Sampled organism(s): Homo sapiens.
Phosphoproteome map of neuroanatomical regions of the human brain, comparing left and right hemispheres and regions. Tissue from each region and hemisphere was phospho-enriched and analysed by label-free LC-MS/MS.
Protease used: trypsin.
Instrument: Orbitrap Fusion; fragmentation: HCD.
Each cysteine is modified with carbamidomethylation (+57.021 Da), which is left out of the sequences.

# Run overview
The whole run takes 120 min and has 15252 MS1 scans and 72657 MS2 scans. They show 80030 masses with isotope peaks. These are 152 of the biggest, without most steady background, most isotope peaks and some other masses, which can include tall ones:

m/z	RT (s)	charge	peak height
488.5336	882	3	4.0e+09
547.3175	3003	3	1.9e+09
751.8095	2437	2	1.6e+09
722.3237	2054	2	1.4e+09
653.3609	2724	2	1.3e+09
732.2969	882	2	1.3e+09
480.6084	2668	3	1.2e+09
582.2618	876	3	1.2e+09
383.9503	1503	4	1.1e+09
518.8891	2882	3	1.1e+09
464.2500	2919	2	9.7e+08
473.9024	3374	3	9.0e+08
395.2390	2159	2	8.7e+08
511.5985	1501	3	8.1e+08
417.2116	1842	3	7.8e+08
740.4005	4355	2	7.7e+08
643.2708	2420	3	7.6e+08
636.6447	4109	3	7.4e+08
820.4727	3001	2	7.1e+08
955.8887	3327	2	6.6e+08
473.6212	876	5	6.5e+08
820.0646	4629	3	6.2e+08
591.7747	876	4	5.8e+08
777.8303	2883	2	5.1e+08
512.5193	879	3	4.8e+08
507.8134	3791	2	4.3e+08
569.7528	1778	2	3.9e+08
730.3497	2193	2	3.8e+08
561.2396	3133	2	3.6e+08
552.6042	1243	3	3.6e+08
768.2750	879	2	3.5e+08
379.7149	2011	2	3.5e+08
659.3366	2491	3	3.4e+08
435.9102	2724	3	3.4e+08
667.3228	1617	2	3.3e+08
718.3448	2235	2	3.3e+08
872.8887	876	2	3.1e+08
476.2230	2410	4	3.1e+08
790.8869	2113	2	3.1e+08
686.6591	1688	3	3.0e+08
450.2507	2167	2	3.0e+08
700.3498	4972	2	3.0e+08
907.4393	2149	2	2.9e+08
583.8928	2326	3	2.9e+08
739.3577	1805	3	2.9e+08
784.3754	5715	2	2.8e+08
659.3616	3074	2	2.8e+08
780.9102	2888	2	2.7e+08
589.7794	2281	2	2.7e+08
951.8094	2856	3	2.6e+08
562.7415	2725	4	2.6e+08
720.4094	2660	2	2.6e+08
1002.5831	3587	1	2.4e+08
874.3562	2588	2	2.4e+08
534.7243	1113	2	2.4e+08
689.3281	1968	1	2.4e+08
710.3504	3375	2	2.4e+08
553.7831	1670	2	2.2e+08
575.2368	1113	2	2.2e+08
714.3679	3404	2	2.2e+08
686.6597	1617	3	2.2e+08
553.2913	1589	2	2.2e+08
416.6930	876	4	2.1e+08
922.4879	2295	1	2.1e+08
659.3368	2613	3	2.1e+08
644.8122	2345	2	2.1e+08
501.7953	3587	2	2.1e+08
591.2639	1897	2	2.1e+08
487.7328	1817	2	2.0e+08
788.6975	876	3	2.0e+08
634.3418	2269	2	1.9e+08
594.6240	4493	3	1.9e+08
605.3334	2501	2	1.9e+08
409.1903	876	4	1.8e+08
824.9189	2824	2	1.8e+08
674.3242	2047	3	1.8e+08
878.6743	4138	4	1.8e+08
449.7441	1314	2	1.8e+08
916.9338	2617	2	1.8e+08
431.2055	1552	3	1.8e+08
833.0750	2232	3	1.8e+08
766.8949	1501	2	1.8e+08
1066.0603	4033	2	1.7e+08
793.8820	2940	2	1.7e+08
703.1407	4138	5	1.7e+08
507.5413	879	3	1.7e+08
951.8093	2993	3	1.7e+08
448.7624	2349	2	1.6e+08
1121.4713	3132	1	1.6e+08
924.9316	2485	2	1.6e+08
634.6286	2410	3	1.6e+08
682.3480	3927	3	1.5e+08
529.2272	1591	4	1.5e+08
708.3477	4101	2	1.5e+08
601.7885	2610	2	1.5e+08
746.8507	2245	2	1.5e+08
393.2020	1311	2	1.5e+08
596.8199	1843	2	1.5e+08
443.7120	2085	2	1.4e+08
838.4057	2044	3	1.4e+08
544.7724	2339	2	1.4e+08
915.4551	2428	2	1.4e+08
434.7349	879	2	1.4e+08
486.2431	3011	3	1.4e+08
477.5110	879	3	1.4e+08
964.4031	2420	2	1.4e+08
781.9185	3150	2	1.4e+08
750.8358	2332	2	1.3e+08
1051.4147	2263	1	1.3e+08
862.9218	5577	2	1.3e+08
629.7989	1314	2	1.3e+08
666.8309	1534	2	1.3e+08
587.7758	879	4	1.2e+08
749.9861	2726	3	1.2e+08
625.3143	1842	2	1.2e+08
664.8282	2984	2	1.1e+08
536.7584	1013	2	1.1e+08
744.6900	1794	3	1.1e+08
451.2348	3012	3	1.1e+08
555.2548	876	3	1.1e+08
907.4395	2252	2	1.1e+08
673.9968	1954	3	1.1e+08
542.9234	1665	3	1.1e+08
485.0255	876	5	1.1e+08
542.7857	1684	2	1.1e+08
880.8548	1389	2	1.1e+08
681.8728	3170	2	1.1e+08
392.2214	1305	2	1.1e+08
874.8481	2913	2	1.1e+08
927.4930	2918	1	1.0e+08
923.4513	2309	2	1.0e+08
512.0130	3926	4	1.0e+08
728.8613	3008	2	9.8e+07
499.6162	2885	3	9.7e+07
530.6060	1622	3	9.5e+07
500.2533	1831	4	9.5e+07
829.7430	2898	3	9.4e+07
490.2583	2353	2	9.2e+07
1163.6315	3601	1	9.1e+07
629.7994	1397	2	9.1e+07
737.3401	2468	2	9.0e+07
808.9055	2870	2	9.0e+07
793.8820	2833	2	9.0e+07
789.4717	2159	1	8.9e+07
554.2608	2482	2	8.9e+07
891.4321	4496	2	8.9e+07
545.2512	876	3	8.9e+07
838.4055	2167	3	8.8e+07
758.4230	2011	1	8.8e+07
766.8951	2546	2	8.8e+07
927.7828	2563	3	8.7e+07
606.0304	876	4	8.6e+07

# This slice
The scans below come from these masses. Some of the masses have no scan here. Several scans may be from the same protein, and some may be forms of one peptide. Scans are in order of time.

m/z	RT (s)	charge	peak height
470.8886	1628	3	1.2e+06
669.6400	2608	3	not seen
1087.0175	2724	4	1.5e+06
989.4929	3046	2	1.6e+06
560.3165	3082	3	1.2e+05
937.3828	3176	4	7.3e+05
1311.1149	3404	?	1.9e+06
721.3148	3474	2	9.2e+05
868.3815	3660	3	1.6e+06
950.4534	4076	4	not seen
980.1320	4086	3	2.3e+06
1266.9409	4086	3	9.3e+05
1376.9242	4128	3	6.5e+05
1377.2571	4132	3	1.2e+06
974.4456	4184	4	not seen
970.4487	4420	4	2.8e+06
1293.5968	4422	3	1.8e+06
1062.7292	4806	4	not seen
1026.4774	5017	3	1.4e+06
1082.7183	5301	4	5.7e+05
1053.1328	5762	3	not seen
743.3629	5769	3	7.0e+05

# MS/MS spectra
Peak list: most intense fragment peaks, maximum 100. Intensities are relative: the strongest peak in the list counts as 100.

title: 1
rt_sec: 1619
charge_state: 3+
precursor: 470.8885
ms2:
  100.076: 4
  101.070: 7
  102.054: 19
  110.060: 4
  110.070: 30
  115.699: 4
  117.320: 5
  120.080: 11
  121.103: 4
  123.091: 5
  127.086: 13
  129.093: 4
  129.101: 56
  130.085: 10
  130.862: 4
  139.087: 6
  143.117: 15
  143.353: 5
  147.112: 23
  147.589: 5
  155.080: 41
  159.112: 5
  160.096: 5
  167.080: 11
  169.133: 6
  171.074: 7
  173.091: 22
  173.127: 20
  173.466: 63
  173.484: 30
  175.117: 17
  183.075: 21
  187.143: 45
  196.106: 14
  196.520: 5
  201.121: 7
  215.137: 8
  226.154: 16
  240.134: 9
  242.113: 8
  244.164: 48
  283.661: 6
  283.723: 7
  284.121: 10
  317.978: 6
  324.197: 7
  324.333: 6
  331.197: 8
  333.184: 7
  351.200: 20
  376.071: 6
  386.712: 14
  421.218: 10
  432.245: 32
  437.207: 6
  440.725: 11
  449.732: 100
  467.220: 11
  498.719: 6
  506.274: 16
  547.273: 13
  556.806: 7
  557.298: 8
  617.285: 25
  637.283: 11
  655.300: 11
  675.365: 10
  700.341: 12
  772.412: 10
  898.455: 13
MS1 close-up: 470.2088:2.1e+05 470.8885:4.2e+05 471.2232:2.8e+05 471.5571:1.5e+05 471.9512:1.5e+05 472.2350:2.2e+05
Assigned peaks:
147.112: y1
244.164: y2
331.197: y3
432.245: y4
547.273: y5
675.365: y6
772.412: y7
386.712: y7^2+
498.719: y9^2+
129.101: y1-18
130.085: y1-17
226.154: y2-18
421.218: y8-98^2+
898.455: y9-98
449.732: y9-98^2+
506.274: y10-98^2+
556.806: y11-98^2+
183.075: b2-18
284.121: b3-18
102.054: a1
173.091: a2
Putative IDs:
- EATLGS(+79.97)PKDTSPK | 99%
Source protein: Ankyrin-2 (ANK2, Q01484)

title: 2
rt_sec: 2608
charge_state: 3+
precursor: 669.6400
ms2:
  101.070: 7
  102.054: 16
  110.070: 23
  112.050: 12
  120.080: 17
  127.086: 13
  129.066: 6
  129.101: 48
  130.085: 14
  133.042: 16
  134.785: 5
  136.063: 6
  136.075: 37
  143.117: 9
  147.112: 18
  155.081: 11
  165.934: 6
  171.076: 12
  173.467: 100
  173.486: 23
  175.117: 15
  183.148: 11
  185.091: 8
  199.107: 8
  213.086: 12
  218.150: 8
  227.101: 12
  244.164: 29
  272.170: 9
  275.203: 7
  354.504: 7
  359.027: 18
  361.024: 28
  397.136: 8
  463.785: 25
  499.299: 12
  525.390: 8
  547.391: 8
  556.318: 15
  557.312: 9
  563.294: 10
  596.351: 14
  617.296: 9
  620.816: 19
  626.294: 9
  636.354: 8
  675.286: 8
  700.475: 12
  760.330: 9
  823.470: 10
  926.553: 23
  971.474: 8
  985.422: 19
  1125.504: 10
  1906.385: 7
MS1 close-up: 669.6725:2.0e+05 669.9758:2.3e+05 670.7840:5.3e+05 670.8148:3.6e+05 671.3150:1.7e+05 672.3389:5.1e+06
Assigned peaks:
147.112: y1
275.203: y2
700.475: y6
926.553: y8
463.785: y8^2+
636.354: y11^2+
129.101: y1-18
130.085: y1-17
101.070: Imm-Q
102.054: Imm-E
Putative IDs:
- KVS(+79.97)S(+79.97)SSESEPELAQLKK | 15%
- KVSS(+79.97)S(+79.97)SESEPELAQLKK | 10%
- KVS(+79.97)SSS(+79.97)ESEPELAQLKK | 10%
- KVS(+79.97)SS(+79.97)SESEPELAQLKK | 10%
Source protein: Ankyrin-2 (ANK2, Q01484), if the peptide is right

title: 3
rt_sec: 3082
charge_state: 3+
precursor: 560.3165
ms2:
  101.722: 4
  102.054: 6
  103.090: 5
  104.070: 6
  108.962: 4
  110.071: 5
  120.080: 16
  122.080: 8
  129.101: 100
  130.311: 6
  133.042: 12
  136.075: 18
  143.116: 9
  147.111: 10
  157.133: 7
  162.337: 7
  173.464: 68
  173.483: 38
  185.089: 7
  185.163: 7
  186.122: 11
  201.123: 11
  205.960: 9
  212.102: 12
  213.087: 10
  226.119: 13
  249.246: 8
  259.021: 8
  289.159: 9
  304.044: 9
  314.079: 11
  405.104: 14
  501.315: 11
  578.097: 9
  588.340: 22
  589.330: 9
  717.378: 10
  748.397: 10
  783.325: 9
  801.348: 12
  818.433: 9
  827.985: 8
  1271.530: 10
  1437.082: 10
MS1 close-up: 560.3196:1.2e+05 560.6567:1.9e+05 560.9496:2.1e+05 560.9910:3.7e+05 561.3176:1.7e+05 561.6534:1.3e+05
Assigned peaks: nothing assigned
Putative IDs: none found

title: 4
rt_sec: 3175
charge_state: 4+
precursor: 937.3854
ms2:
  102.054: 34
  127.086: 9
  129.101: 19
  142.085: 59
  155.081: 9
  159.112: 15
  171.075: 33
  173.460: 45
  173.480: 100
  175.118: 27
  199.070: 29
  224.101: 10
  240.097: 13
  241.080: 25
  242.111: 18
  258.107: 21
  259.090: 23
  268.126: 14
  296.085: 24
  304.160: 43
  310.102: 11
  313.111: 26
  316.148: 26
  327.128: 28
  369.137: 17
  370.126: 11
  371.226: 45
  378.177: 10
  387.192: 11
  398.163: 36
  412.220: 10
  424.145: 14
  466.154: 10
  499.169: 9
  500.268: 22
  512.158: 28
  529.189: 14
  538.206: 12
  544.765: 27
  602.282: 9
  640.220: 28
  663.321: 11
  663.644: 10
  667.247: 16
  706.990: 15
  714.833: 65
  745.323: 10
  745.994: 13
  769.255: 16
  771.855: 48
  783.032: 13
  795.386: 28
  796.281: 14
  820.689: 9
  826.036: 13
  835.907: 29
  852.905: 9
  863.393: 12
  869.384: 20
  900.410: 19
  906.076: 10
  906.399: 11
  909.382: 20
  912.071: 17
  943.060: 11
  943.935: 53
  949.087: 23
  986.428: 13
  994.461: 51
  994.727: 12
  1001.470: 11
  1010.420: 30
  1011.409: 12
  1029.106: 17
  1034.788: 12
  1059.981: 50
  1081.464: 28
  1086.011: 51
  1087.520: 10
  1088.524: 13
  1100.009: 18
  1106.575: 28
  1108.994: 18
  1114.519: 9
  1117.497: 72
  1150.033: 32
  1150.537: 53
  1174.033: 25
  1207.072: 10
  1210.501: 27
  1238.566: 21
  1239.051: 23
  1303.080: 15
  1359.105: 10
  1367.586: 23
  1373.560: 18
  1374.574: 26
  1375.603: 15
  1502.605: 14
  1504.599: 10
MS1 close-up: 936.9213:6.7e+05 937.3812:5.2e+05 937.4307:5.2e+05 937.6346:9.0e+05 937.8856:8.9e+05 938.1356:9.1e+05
Assigned peaks:
175.118: y1
304.160: y2
1088.524: y8
544.765: y8^2+
602.282: y9^2+
714.833: y11^2+
771.855: y12^2+
835.907: y13^2+
900.410: y14^2+
943.935: y15^2+
994.461: y16^2+
663.321: y16^3+
1059.981: y17^2+
706.990: y17^3+
1117.497: y18^2+
745.323: y18^3+
1174.033: y19^2+
783.032: y19^3+
1238.566: y20^2+
826.036: y20^3+
1303.080: y21^2+
1367.586: y22^2+
912.071: y22^3+
1108.994: y18-17^2+
1359.105: y22-17^2+
199.070: b2-98
102.054: a1
Putative IDs:
- ES(+79.97)ESDQEQEEEIDMTSEKNPQDEQERIEER | 60%
- ESES(+79.97)DQEQEEEIDMTSEKNPQDEQERIEER | 40%
Source protein: a variant or close relative of Ankyrin-2 (ANK2, Q01484)

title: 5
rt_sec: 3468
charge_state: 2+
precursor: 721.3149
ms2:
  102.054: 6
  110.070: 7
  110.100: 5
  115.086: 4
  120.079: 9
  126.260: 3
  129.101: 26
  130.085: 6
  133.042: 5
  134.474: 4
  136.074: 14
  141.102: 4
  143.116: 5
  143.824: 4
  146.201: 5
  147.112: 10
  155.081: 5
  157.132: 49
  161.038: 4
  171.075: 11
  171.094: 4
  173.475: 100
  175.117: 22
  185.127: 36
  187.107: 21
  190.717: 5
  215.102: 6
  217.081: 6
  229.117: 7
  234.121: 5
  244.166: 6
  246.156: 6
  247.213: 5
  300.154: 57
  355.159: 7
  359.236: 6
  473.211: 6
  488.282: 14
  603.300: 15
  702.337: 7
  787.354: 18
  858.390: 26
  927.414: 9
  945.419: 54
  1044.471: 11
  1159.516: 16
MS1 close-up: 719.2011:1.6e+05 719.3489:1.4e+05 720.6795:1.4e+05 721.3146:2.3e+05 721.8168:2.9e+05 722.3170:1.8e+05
Assigned peaks:
175.117: y1
246.156: y2
359.236: y3
488.282: y4
603.300: y5
185.127: b2
300.154: b3
787.354: y7-98
858.390: y8-98
945.419: y9-98
473.211: y9-98^2+
1044.471: y10-98
1159.516: y11-98
157.132: a2
187.107: int(VS)
215.102: int(DV)
229.117: int(LD)
102.054: Imm-E
Putative IDs:
- ALDVSAS(+79.97)DDEIAR | 98%
Source protein: Acylamino-acid-releasing enzyme (APEH, P13798)

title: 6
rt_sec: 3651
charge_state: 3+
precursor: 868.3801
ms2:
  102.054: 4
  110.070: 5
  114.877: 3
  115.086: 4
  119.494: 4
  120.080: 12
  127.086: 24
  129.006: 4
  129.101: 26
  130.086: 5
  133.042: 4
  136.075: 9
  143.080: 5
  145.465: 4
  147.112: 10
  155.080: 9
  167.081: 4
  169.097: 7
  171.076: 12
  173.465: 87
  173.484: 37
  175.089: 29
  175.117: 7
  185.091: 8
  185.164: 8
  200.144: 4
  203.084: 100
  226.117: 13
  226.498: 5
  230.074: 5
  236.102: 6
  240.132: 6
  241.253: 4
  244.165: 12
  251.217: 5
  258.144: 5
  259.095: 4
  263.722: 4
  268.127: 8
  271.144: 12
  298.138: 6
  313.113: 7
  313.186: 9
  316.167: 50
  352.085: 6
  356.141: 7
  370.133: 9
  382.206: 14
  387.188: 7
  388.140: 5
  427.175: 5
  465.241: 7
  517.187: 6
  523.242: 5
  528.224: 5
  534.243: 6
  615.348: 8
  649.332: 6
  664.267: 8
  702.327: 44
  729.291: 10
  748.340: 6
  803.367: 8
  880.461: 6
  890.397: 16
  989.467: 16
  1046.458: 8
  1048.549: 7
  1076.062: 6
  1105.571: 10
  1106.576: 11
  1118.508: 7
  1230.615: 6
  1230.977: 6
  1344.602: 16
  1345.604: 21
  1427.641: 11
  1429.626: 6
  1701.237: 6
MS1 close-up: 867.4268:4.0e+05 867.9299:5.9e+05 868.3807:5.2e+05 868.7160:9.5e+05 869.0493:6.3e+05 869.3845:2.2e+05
Assigned peaks:
147.112: y1
534.243: y4
702.327: y6
803.367: y7
890.397: y8
989.467: y9
1118.508: y10
1344.602: y12
203.084: b2
316.167: b3
129.101: y1-18
130.086: y1-17
258.144: y2-18
387.188: y3-18
1427.641: y13-98
175.089: a2
298.138: int(PAE)
313.186: int(PSK)
352.085: int(PSS(+79.97))
356.141: int(PEE)
427.175: int(PAEE)
664.267: int(PSS(+79.97)PSK)
102.054: Imm-E
1345.604: y12 isotope
Putative IDs:
- AMIVPSS(+79.97)PSKT(+79.97)PEEVSTPAEEEK | 40%
- AMIVPS(+79.97)SPSKT(+79.97)PEEVSTPAEEEK | 20%
- AMIVPS(+79.97)S(+79.97)PSKTPEEVSTPAEEEK | 20%
- AMIVPSSPS(+79.97)KT(+79.97)PEEVSTPAEEEK | 10%
Source protein: Ankyrin-2 (ANK2, Q01484)

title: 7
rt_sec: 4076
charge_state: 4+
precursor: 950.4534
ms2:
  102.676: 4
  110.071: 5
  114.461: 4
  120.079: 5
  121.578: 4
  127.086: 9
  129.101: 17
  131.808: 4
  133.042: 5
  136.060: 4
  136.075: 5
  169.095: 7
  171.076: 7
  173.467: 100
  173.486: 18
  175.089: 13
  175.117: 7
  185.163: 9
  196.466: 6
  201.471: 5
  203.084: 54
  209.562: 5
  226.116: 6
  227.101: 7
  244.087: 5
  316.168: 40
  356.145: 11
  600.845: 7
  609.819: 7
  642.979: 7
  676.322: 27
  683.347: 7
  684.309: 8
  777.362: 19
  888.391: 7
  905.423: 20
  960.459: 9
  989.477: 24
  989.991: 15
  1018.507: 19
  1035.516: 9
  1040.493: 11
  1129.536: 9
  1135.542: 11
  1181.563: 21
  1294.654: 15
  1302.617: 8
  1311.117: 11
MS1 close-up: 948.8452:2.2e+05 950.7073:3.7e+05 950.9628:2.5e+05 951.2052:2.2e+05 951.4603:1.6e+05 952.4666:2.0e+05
Assigned peaks:
175.117: y1
676.322: y6
777.362: y7
905.423: y8
1018.507: y9
1181.563: y10
1294.654: y11
989.477: y17^2+
203.084: b2
316.168: b3
888.391: y8-17
175.089: a2
169.095: int(PA)
227.101: int(PE)
356.145: int(PEE)
684.309: int(PAEEEK)
136.075: Imm-Y
Putative IDs:
- AMIVPSS(+79.97)PSKTPEEVSTPAEEEKLYLQTPTSSER | 35%
- AMIVPSSPSKT(+79.97)PEEVSTPAEEEKLYLQTPTSSER | 15%
- AMIVPSSPSKTPEEVST(+79.97)PAEEEKLYLQTPTSSER | 10%
- AMIVPS(+79.97)SPSKTPEEVSTPAEEEKLYLQTPTSSER | 10%
Source protein: Ankyrin-2 (ANK2, Q01484), if the peptide is right

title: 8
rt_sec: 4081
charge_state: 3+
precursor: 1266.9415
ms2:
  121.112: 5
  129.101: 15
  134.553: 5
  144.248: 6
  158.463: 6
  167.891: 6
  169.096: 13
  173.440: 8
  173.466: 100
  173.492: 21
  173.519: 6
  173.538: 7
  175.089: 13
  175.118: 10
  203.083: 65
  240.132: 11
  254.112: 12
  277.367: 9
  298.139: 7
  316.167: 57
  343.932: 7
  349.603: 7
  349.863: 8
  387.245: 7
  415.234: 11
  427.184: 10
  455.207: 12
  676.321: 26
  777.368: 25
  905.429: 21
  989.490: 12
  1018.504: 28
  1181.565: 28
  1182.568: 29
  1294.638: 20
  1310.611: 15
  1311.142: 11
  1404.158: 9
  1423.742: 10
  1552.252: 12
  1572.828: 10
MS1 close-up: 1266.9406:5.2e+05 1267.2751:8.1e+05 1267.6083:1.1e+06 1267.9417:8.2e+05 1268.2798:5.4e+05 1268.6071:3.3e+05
Assigned peaks:
175.118: y1
676.321: y6
777.368: y7
905.429: y8
1018.504: y9
1181.565: y10
1294.638: y11
989.490: y17^2+
1310.611: y23^2+
203.083: b2
316.167: b3
415.234: b4
175.089: a2
169.096: int(PA)
298.139: int(PAE)
455.207: int(PEEV)
1182.568: y10 isotope
Putative IDs:
- AMIVPSS(+79.97)PSKTPEEVSTPAEEEKLYLQTPTSSER | 40%
- AMIVPSSPSKT(+79.97)PEEVSTPAEEEKLYLQTPTSSER | 20%
- AMIVPS(+79.97)SPSKTPEEVSTPAEEEKLYLQTPTSSER | 15%
- AMIVPSSPS(+79.97)KTPEEVSTPAEEEKLYLQTPTSSER | 10%
Source protein: Ankyrin-2 (ANK2, Q01484)

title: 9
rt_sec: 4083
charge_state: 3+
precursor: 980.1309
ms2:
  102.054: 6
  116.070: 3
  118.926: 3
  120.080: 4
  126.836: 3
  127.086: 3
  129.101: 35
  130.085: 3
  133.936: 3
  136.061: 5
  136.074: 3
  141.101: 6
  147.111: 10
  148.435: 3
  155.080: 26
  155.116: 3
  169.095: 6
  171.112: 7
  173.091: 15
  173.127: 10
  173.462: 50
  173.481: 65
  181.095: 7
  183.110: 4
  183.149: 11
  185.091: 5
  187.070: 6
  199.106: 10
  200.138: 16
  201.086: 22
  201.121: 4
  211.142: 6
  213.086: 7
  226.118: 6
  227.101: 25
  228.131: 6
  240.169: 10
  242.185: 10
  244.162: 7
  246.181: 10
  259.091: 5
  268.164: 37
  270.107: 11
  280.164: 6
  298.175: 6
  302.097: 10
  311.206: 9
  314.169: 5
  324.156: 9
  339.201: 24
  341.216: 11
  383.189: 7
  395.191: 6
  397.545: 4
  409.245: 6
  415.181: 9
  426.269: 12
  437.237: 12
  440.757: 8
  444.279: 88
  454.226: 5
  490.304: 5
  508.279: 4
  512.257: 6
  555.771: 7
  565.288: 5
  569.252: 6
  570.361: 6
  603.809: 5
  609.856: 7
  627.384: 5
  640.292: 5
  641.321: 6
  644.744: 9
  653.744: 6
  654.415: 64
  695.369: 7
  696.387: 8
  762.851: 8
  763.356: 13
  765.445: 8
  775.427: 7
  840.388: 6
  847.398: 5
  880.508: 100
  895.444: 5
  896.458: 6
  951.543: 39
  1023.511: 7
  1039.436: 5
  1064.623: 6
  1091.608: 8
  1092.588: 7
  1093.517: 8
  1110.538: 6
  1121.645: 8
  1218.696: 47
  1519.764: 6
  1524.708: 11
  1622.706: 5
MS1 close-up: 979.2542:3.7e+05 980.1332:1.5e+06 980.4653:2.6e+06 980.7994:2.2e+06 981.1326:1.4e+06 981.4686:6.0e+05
Assigned peaks:
147.111: y1
246.181: y2
444.279: y4
654.415: y6
880.508: y8
440.757: y8^2+
951.543: y9
1064.623: y10
1121.645: y11
1218.696: y12
609.856: y12^2+
201.086: b2
314.169: b3
570.361: b5
627.384: b6
653.744: b11^2+
129.101: y1-18
130.085: y1-17
426.269: y4-18
765.445: y7-18
696.387: b7-98
644.744: b11-18^2+
1622.706: b15-98
173.091: a2
268.164: int(PGL)
270.107: int(DPG)
280.164: int(PTV-18)
298.175: int(PTV)
302.097: int(GED)
324.156: int(PEP)
339.201: int(PGLA)
383.189: int(DPGL)
395.191: int(APEP)
409.245: int(PLPT)
415.181: int(LGED)
437.237: int(PEPL)
102.054: Imm-E
Putative IDs:
- AELKKGS(+79.97)SEES(+79.97)LGEDPGLAPEPLPTVK | 40%
- AELKKGSS(+79.97)EES(+79.97)LGEDPGLAPEPLPTVK | 30%
- AELKKGS(+79.97)S(+79.97)EESLGEDPGLAPEPLPTVK | 25%
Source protein: Ankyrin-2 (ANK2, Q01484)

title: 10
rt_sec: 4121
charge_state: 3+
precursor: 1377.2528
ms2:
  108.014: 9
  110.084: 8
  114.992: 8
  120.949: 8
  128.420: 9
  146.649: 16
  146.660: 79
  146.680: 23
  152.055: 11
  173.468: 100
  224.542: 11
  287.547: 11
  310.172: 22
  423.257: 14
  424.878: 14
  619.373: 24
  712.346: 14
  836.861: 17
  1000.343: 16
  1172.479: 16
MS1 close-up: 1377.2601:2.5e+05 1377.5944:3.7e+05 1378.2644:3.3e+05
Assigned peaks:
310.172: y2
423.257: y3
619.373: y5
1000.343: b9
Putative IDs:
- ICDGHGCEAMSPSSSAAPVSSGLQS(+79.97)PTGDDVDEQPVIYK picked at isotope +1 | 20%
- ICDGHGCEAMS(+79.97)PSSSAAPVSSGLQSPTGDDVDEQPVIYK picked at isotope +1 | 15%
Source protein: Ankyrin-2 (ANK2, Q01484), if the peptide is right

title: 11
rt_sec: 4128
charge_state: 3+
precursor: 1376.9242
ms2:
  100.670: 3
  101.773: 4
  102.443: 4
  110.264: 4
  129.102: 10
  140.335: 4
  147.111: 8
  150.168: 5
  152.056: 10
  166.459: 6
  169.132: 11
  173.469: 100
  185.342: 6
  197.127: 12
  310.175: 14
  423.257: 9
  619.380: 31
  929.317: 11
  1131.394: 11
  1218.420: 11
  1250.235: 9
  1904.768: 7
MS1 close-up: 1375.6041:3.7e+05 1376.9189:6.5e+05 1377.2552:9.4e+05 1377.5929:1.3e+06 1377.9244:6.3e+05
Assigned peaks:
147.111: y1
310.175: y2
423.257: y3
619.380: y5
929.317: b8
1131.394: b10
1218.420: b11
129.102: y1-18
Putative IDs:
- ICDGHGCEAMSPSSSAAPVSSGLQS(+79.97)PTGDDVDEQPVIYK | 30%
- ICDGHGCEAMSPSSSAAPVS(+79.97)SGLQSPTGDDVDEQPVIYK | 5%
- ICDGHGCEAMSPSSSAAPVSS(+79.97)GLQSPTGDDVDEQPVIYK | 5%
Source protein: Ankyrin-2 (ANK2, Q01484), if the peptide is right

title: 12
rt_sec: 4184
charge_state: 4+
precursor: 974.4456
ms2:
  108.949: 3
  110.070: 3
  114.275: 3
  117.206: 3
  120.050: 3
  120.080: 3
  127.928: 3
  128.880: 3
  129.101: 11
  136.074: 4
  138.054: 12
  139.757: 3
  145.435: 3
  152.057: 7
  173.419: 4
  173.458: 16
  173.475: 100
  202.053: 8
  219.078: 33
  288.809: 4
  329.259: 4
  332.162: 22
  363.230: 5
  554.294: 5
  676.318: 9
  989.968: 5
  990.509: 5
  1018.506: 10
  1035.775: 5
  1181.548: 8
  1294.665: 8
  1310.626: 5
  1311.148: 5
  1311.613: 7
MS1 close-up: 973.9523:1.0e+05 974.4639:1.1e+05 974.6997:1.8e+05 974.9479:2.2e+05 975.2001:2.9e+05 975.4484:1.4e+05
Assigned peaks:
676.318: y6
1018.506: y9
1294.665: y11
1310.626: y23^2+
219.078: b2
332.162: b3
136.074: Imm-Y
Putative IDs:
- AM(+15.99)IVPSS(+79.97)PSKT(+79.97)PEEVSTPAEEEKLYLQTPTSSER | 15%
- AM(+15.99)IVPS(+79.97)S(+79.97)PSKTPEEVSTPAEEEKLYLQTPTSSER | 10%
- AM(+15.99)IVPSS(+79.97)PS(+79.97)KTPEEVSTPAEEEKLYLQTPTSSER | 10%
Source protein: Ankyrin-2 (ANK2, Q01484), if the peptide is right

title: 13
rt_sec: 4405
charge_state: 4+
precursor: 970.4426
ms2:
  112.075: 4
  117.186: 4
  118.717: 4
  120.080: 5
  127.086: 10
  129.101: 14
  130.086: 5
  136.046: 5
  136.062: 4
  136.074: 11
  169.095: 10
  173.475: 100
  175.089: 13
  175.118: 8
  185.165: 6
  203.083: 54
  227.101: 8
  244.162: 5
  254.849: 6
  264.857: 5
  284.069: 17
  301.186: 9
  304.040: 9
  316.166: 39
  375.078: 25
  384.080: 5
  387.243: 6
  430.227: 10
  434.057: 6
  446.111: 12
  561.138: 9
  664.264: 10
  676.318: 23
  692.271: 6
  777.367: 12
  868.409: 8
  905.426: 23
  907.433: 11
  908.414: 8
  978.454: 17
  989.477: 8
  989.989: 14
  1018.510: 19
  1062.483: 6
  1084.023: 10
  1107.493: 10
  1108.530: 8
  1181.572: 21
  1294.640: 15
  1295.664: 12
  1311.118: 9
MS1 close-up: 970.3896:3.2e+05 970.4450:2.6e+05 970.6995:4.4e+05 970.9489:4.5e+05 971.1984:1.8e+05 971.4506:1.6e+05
Assigned peaks:
175.118: y1
676.318: y6
777.367: y7
905.426: y8
1018.510: y9
1181.572: y10
989.477: y17^2+
203.083: b2
316.166: b3
175.089: a2
664.264: int(PSS(+79.97)PSK)
136.074: Imm-Y
Putative IDs:
- AMIVPSS(+79.97)PSKTPEEVST(+79.97)PAEEEKLYLQTPTSSER | 15%
- AMIVPSS(+79.97)PSKT(+79.97)PEEVSTPAEEEKLYLQTPTSSER | 15%
- AMIVPSS(+79.97)PSKTPEEVS(+79.97)TPAEEEKLYLQTPTSSER | 10%
- AMIVPSSPSKT(+79.97)PEEVST(+79.97)PAEEEKLYLQTPTSSER | 5%
Source protein: Ankyrin-2 (ANK2, Q01484), if the peptide is right

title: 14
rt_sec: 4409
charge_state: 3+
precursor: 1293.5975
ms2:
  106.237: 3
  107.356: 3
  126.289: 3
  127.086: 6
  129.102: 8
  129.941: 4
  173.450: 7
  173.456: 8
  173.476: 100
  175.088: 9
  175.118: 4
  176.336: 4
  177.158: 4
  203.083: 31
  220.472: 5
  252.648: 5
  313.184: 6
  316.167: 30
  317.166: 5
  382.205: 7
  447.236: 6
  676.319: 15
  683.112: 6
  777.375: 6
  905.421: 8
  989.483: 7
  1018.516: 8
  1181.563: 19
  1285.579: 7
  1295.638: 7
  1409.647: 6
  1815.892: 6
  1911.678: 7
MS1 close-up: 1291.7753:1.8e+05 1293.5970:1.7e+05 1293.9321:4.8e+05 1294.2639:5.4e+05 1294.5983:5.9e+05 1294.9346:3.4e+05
Assigned peaks:
175.118: y1
676.319: y6
777.375: y7
905.421: y8
1018.516: y9
1181.563: y10
989.483: y17^2+
203.083: b2
316.167: b3
175.088: a2
313.184: int(PSK)
Putative IDs:
- AMIVPSS(+79.97)PSKTPEEVST(+79.97)PAEEEKLYLQTPTSSER | 15%
- AMIVPSS(+79.97)PSKT(+79.97)PEEVSTPAEEEKLYLQTPTSSER | 15%
- AMIVPSS(+79.97)PSKTPEEVS(+79.97)TPAEEEKLYLQTPTSSER | 10%
- AMIVPSSPSKT(+79.97)PEEVST(+79.97)PAEEEKLYLQTPTSSER | 5%
Source protein: Ankyrin-2 (ANK2, Q01484), if the peptide is right

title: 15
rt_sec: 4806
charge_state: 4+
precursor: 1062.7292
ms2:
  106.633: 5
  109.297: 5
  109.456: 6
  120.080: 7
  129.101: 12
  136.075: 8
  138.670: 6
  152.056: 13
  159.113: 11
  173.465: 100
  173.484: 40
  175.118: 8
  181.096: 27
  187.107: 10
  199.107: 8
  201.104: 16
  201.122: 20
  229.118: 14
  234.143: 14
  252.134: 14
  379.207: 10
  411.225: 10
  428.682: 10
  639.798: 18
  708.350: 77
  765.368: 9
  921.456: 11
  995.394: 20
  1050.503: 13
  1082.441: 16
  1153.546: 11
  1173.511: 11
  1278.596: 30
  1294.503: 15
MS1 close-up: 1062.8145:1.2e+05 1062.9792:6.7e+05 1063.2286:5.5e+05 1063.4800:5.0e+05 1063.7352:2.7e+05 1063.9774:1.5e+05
Assigned peaks:
234.143: y2
708.350: y6
921.456: y8
1050.503: y9
1278.596: y11
639.798: y11^2+
187.107: b2
995.394: b9
1082.441: b10
1294.503: b12
129.101: y1-18
765.368: y14-18^2+
159.113: a2
181.096: int(PT-18)
199.107: int(PT)
120.080: Imm-F
136.075: Imm-Y
Putative IDs:
- SVYSDRGDDSPDSS(+79.97)PEEQKSVIEIPTAPMENVPFTESK | 35%
- SVYSDRGDDSPDSSPEEQKSVIEIPT(+79.97)APMENVPFTESK | 10%
- SVYSDRGDDSPDSSPEEQKS(+79.97)VIEIPTAPMENVPFTESK | 10%
Source protein: Ankyrin-2 (ANK2, Q01484), if the peptide is right

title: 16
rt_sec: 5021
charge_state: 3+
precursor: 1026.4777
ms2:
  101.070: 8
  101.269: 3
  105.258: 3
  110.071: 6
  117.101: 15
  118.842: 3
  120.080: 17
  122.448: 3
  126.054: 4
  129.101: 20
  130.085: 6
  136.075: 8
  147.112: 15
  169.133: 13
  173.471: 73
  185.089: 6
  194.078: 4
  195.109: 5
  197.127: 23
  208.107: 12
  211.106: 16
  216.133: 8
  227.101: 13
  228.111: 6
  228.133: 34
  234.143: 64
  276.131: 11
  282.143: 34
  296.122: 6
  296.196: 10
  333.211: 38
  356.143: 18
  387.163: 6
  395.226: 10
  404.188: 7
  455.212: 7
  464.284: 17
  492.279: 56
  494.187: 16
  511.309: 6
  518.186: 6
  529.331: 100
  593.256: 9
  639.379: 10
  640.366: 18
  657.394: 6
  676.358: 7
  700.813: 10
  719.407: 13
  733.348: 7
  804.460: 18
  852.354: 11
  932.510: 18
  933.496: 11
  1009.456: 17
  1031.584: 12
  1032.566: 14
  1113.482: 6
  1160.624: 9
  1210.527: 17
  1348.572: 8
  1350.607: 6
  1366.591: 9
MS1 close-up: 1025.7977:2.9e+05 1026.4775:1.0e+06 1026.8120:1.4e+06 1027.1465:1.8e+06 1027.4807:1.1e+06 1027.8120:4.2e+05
Assigned peaks:
147.112: y1
234.143: y2
333.211: y3
529.331: y5
657.394: y6
804.460: y7
932.510: y8
1031.584: y9
1160.624: y10
228.133: b2
719.407: b7
129.101: y1-18
130.085: y1-17
216.133: y2-18
639.379: y6-18
640.366: y6-17
211.106: b2-17
169.133: int(PV-28)
185.089: int(PS)
197.127: int(PV)
227.101: int(PE)
276.131: int(QF)
282.143: int(PPS)
296.196: int(PVV)
356.143: int(PEE)
395.226: int(PSPL)
404.188: int(QFQ)
455.212: int(PEEV)
492.279: int(PPSPL)
518.186: int(PSSMD)
101.070: Imm-Q
120.080: Imm-F
Putative IDs:
- VQPPSPLPSSMDSNSS(+79.97)PEEVQFQPVVSK | 50%
- VQPPSPLPSSMDSNS(+79.97)SPEEVQFQPVVSK | 15%
- VQPPSPLPS(+79.97)SMDSNSSPEEVQFQPVVSK | 5%
- VQPPSPLPSSMDS(+79.97)NSSPEEVQFQPVVSK | 5%
Source protein: Ankyrin-2 (ANK2, Q01484), if the peptide is right

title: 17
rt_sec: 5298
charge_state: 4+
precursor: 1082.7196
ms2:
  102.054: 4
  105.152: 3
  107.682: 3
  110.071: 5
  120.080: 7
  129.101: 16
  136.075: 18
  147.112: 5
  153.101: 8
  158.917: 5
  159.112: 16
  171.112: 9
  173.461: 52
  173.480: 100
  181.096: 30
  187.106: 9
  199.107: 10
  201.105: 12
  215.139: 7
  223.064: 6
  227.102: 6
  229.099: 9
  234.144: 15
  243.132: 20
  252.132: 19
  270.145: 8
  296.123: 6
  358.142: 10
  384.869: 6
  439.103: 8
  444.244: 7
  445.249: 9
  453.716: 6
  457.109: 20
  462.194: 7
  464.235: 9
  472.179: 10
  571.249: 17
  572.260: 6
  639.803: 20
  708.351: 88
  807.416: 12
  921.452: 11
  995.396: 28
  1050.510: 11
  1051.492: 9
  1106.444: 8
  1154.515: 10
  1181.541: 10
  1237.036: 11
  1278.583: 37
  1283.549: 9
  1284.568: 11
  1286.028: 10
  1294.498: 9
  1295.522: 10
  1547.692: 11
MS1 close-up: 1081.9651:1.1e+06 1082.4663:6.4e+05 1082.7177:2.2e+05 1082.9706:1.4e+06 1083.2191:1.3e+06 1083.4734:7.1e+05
Assigned peaks:
147.112: y1
234.144: y2
464.235: y4
708.351: y6
807.416: y7
921.452: y8
1050.510: y9
1181.541: y10
1278.583: y11
639.803: y11^2+
187.106: b2
995.396: b9
129.101: y1-18
159.112: a2
252.132: int(PTA-18)
270.145: int(PTA)
358.142: int(PME)
472.179: int(PMEN)
571.249: int(PMENV)
102.054: Imm-E
120.080: Imm-F
136.075: Imm-Y
Putative IDs:
- SVYSDRGDDS(+79.97)PDSS(+79.97)PEEQKSVIEIPTAPMENVPFTESK | 35%
- SVYSDRGDDSPDSS(+79.97)PEEQKS(+79.97)VIEIPTAPMENVPFTESK | 15%
- SVYSDRGDDSPDS(+79.97)S(+79.97)PEEQKSVIEIPTAPMENVPFTESK | 10%
- SVYSDRGDDS(+79.97)PDSSPEEQKS(+79.97)VIEIPTAPMENVPFTESK | 10%
Source protein: Ankyrin-2 (ANK2, Q01484), if the peptide is right

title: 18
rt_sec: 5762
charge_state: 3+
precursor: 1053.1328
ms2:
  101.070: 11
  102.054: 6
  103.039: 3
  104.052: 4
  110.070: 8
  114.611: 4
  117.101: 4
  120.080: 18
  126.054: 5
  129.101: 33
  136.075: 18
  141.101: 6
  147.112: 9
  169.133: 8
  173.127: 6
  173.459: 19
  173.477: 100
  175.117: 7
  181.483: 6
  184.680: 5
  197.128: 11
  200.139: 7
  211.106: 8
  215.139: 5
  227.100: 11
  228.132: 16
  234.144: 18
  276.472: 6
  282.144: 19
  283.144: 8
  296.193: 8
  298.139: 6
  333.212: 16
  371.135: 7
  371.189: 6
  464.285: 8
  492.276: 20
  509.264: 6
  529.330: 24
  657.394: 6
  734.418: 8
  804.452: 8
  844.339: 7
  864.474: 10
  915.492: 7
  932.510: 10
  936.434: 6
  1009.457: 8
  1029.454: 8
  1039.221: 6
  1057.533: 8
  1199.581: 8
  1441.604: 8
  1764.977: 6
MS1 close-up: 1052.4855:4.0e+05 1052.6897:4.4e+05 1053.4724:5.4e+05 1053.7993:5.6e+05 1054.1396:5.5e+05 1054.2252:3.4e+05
Assigned peaks:
147.112: y1
234.144: y2
333.212: y3
529.330: y5
657.394: y6
804.452: y7
932.510: y8
228.132: b2
509.264: b5
129.101: y1-18
915.492: y8-17
211.106: b2-17
200.139: a2
282.144: int(PPS)
296.193: int(PVV)
492.276: int(PPSPL)
101.070: Imm-Q
102.054: Imm-E
104.052: Imm-M
120.080: Imm-F
Putative IDs:
- VQPPSPLPSSMDSNS(+79.97)S(+79.97)PEEVQFQPVVSK | 15%
- VQPPSPLPS(+79.97)SMDSNSS(+79.97)PEEVQFQPVVSK | 15%
- VQPPSPLPSSMDS(+79.97)NSS(+79.97)PEEVQFQPVVSK | 10%
- VQPPSPLPSS(+79.97)MDSNSS(+79.97)PEEVQFQPVVSK | 10%
Source protein: Ankyrin-2 (ANK2, Q01484), if the peptide is right

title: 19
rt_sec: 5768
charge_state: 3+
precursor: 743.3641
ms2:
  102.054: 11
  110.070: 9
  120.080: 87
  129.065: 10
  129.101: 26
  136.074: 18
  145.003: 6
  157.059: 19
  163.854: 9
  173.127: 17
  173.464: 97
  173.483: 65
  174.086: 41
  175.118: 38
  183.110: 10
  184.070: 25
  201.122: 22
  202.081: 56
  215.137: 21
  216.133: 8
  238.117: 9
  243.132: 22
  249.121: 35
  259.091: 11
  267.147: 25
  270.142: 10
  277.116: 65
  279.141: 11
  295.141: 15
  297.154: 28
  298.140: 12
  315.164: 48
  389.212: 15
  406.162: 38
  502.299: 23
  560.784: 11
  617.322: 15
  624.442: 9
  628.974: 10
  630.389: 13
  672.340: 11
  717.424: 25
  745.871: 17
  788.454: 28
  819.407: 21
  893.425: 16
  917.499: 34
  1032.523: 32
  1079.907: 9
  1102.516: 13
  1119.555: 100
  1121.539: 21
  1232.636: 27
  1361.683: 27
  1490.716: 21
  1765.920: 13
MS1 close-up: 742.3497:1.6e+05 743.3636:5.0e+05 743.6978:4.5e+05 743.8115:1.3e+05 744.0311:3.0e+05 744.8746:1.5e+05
Assigned peaks:
175.118: y1
389.212: y3
502.299: y4
630.389: y5
717.424: y6
788.454: y7
917.499: y8
1032.523: y9
1119.555: y10
1232.636: y11
1361.683: y12
1490.716: y13
745.871: y13^2+
819.407: y14^2+
202.081: b2
315.164: b3
672.340: y12-18^2+
184.070: b2-18
297.154: b3-18
298.140: b3-17
174.086: a2
173.127: int(SI-28)
183.110: int(SI-18)
201.122: int(SI)
215.137: int(IE-28)
216.133: int(SK)
243.132: int(IE)
249.121: int(EF-28)
259.091: int(EE)
267.147: int(FF-28)
277.116: int(EF)
295.141: int(FF)
102.054: Imm-E
120.080: Imm-F
Putative IDs:
- NSIEFFEEISDEASKLVDR | 99%
Source protein: Ankyrin-2 (ANK2, Q01484)

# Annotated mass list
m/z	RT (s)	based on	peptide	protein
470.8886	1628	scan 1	EATLGS(+79.97)PKDTSPK	ANK2
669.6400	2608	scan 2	KVS(+79.97)S(+79.97)SSESEPELAQLKK (only a guess)	ANK2, if the peptide is right
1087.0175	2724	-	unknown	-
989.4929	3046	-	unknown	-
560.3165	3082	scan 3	unknown	-
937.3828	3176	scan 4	ES(+79.97)ESDQEQEEEIDMTSEKNPQDEQERIEER (site uncertain)	a variant or close relative of ANK2
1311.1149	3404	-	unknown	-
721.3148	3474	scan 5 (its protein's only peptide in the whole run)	ALDVSAS(+79.97)DDEIAR	APEH (rests on one peptide)
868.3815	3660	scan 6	AMIVPSS(+79.97)PSKT(+79.97)PEEVSTPAEEEK (site uncertain)	ANK2
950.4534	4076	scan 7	AMIVPSS(+79.97)PSKTPEEVSTPAEEEKLYLQTPTSSER (only a guess)	ANK2, if the peptide is right
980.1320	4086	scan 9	AELKKGS(+79.97)SEES(+79.97)LGEDPGLAPEPLPTVK (site uncertain)	ANK2
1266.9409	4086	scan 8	AMIVPSS(+79.97)PSKTPEEVSTPAEEEKLYLQTPTSSER (site uncertain)	ANK2
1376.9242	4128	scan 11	ICDGHGCEAMSPSSSAAPVSSGLQS(+79.97)PTGDDVDEQPVIYK (only a guess)	ANK2, if the peptide is right
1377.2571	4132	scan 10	ICDGHGCEAMSPSSSAAPVSSGLQS(+79.97)PTGDDVDEQPVIYK picked at isotope +1 (only a guess)	ANK2, if the peptide is right
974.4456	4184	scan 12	AM(+15.99)IVPSS(+79.97)PSKT(+79.97)PEEVSTPAEEEKLYLQTPTSSER (only a guess)	ANK2, if the peptide is right
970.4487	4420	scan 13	AMIVPSS(+79.97)PSKTPEEVST(+79.97)PAEEEKLYLQTPTSSER (only a guess)	ANK2, if the peptide is right
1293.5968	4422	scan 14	AMIVPSS(+79.97)PSKTPEEVST(+79.97)PAEEEKLYLQTPTSSER (only a guess)	ANK2, if the peptide is right
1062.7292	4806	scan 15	SVYSDRGDDSPDSS(+79.97)PEEQKSVIEIPTAPMENVPFTESK (only a guess)	ANK2, if the peptide is right
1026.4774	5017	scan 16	VQPPSPLPSSMDSNSS(+79.97)PEEVQFQPVVSK (uncertain)	ANK2, if the peptide is right
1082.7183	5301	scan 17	SVYSDRGDDS(+79.97)PDSS(+79.97)PEEQKSVIEIPTAPMENVPFTESK (only a guess)	ANK2, if the peptide is right
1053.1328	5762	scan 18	VQPPSPLPSSMDSNS(+79.97)S(+79.97)PEEVQFQPVVSK (only a guess)	ANK2, if the peptide is right
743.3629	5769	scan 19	NSIEFFEEISDEASKLVDR	ANK2

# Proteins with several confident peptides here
- Scans 1, 4, 6, 8, 9 and 19: 6 peptides of Ankyrin-2 (ANK2, Q01484) or of its close relatives. Scans 2, 7, 10, 11, 12, 13, 14, 15, 16, 17 and 18 may belong here too.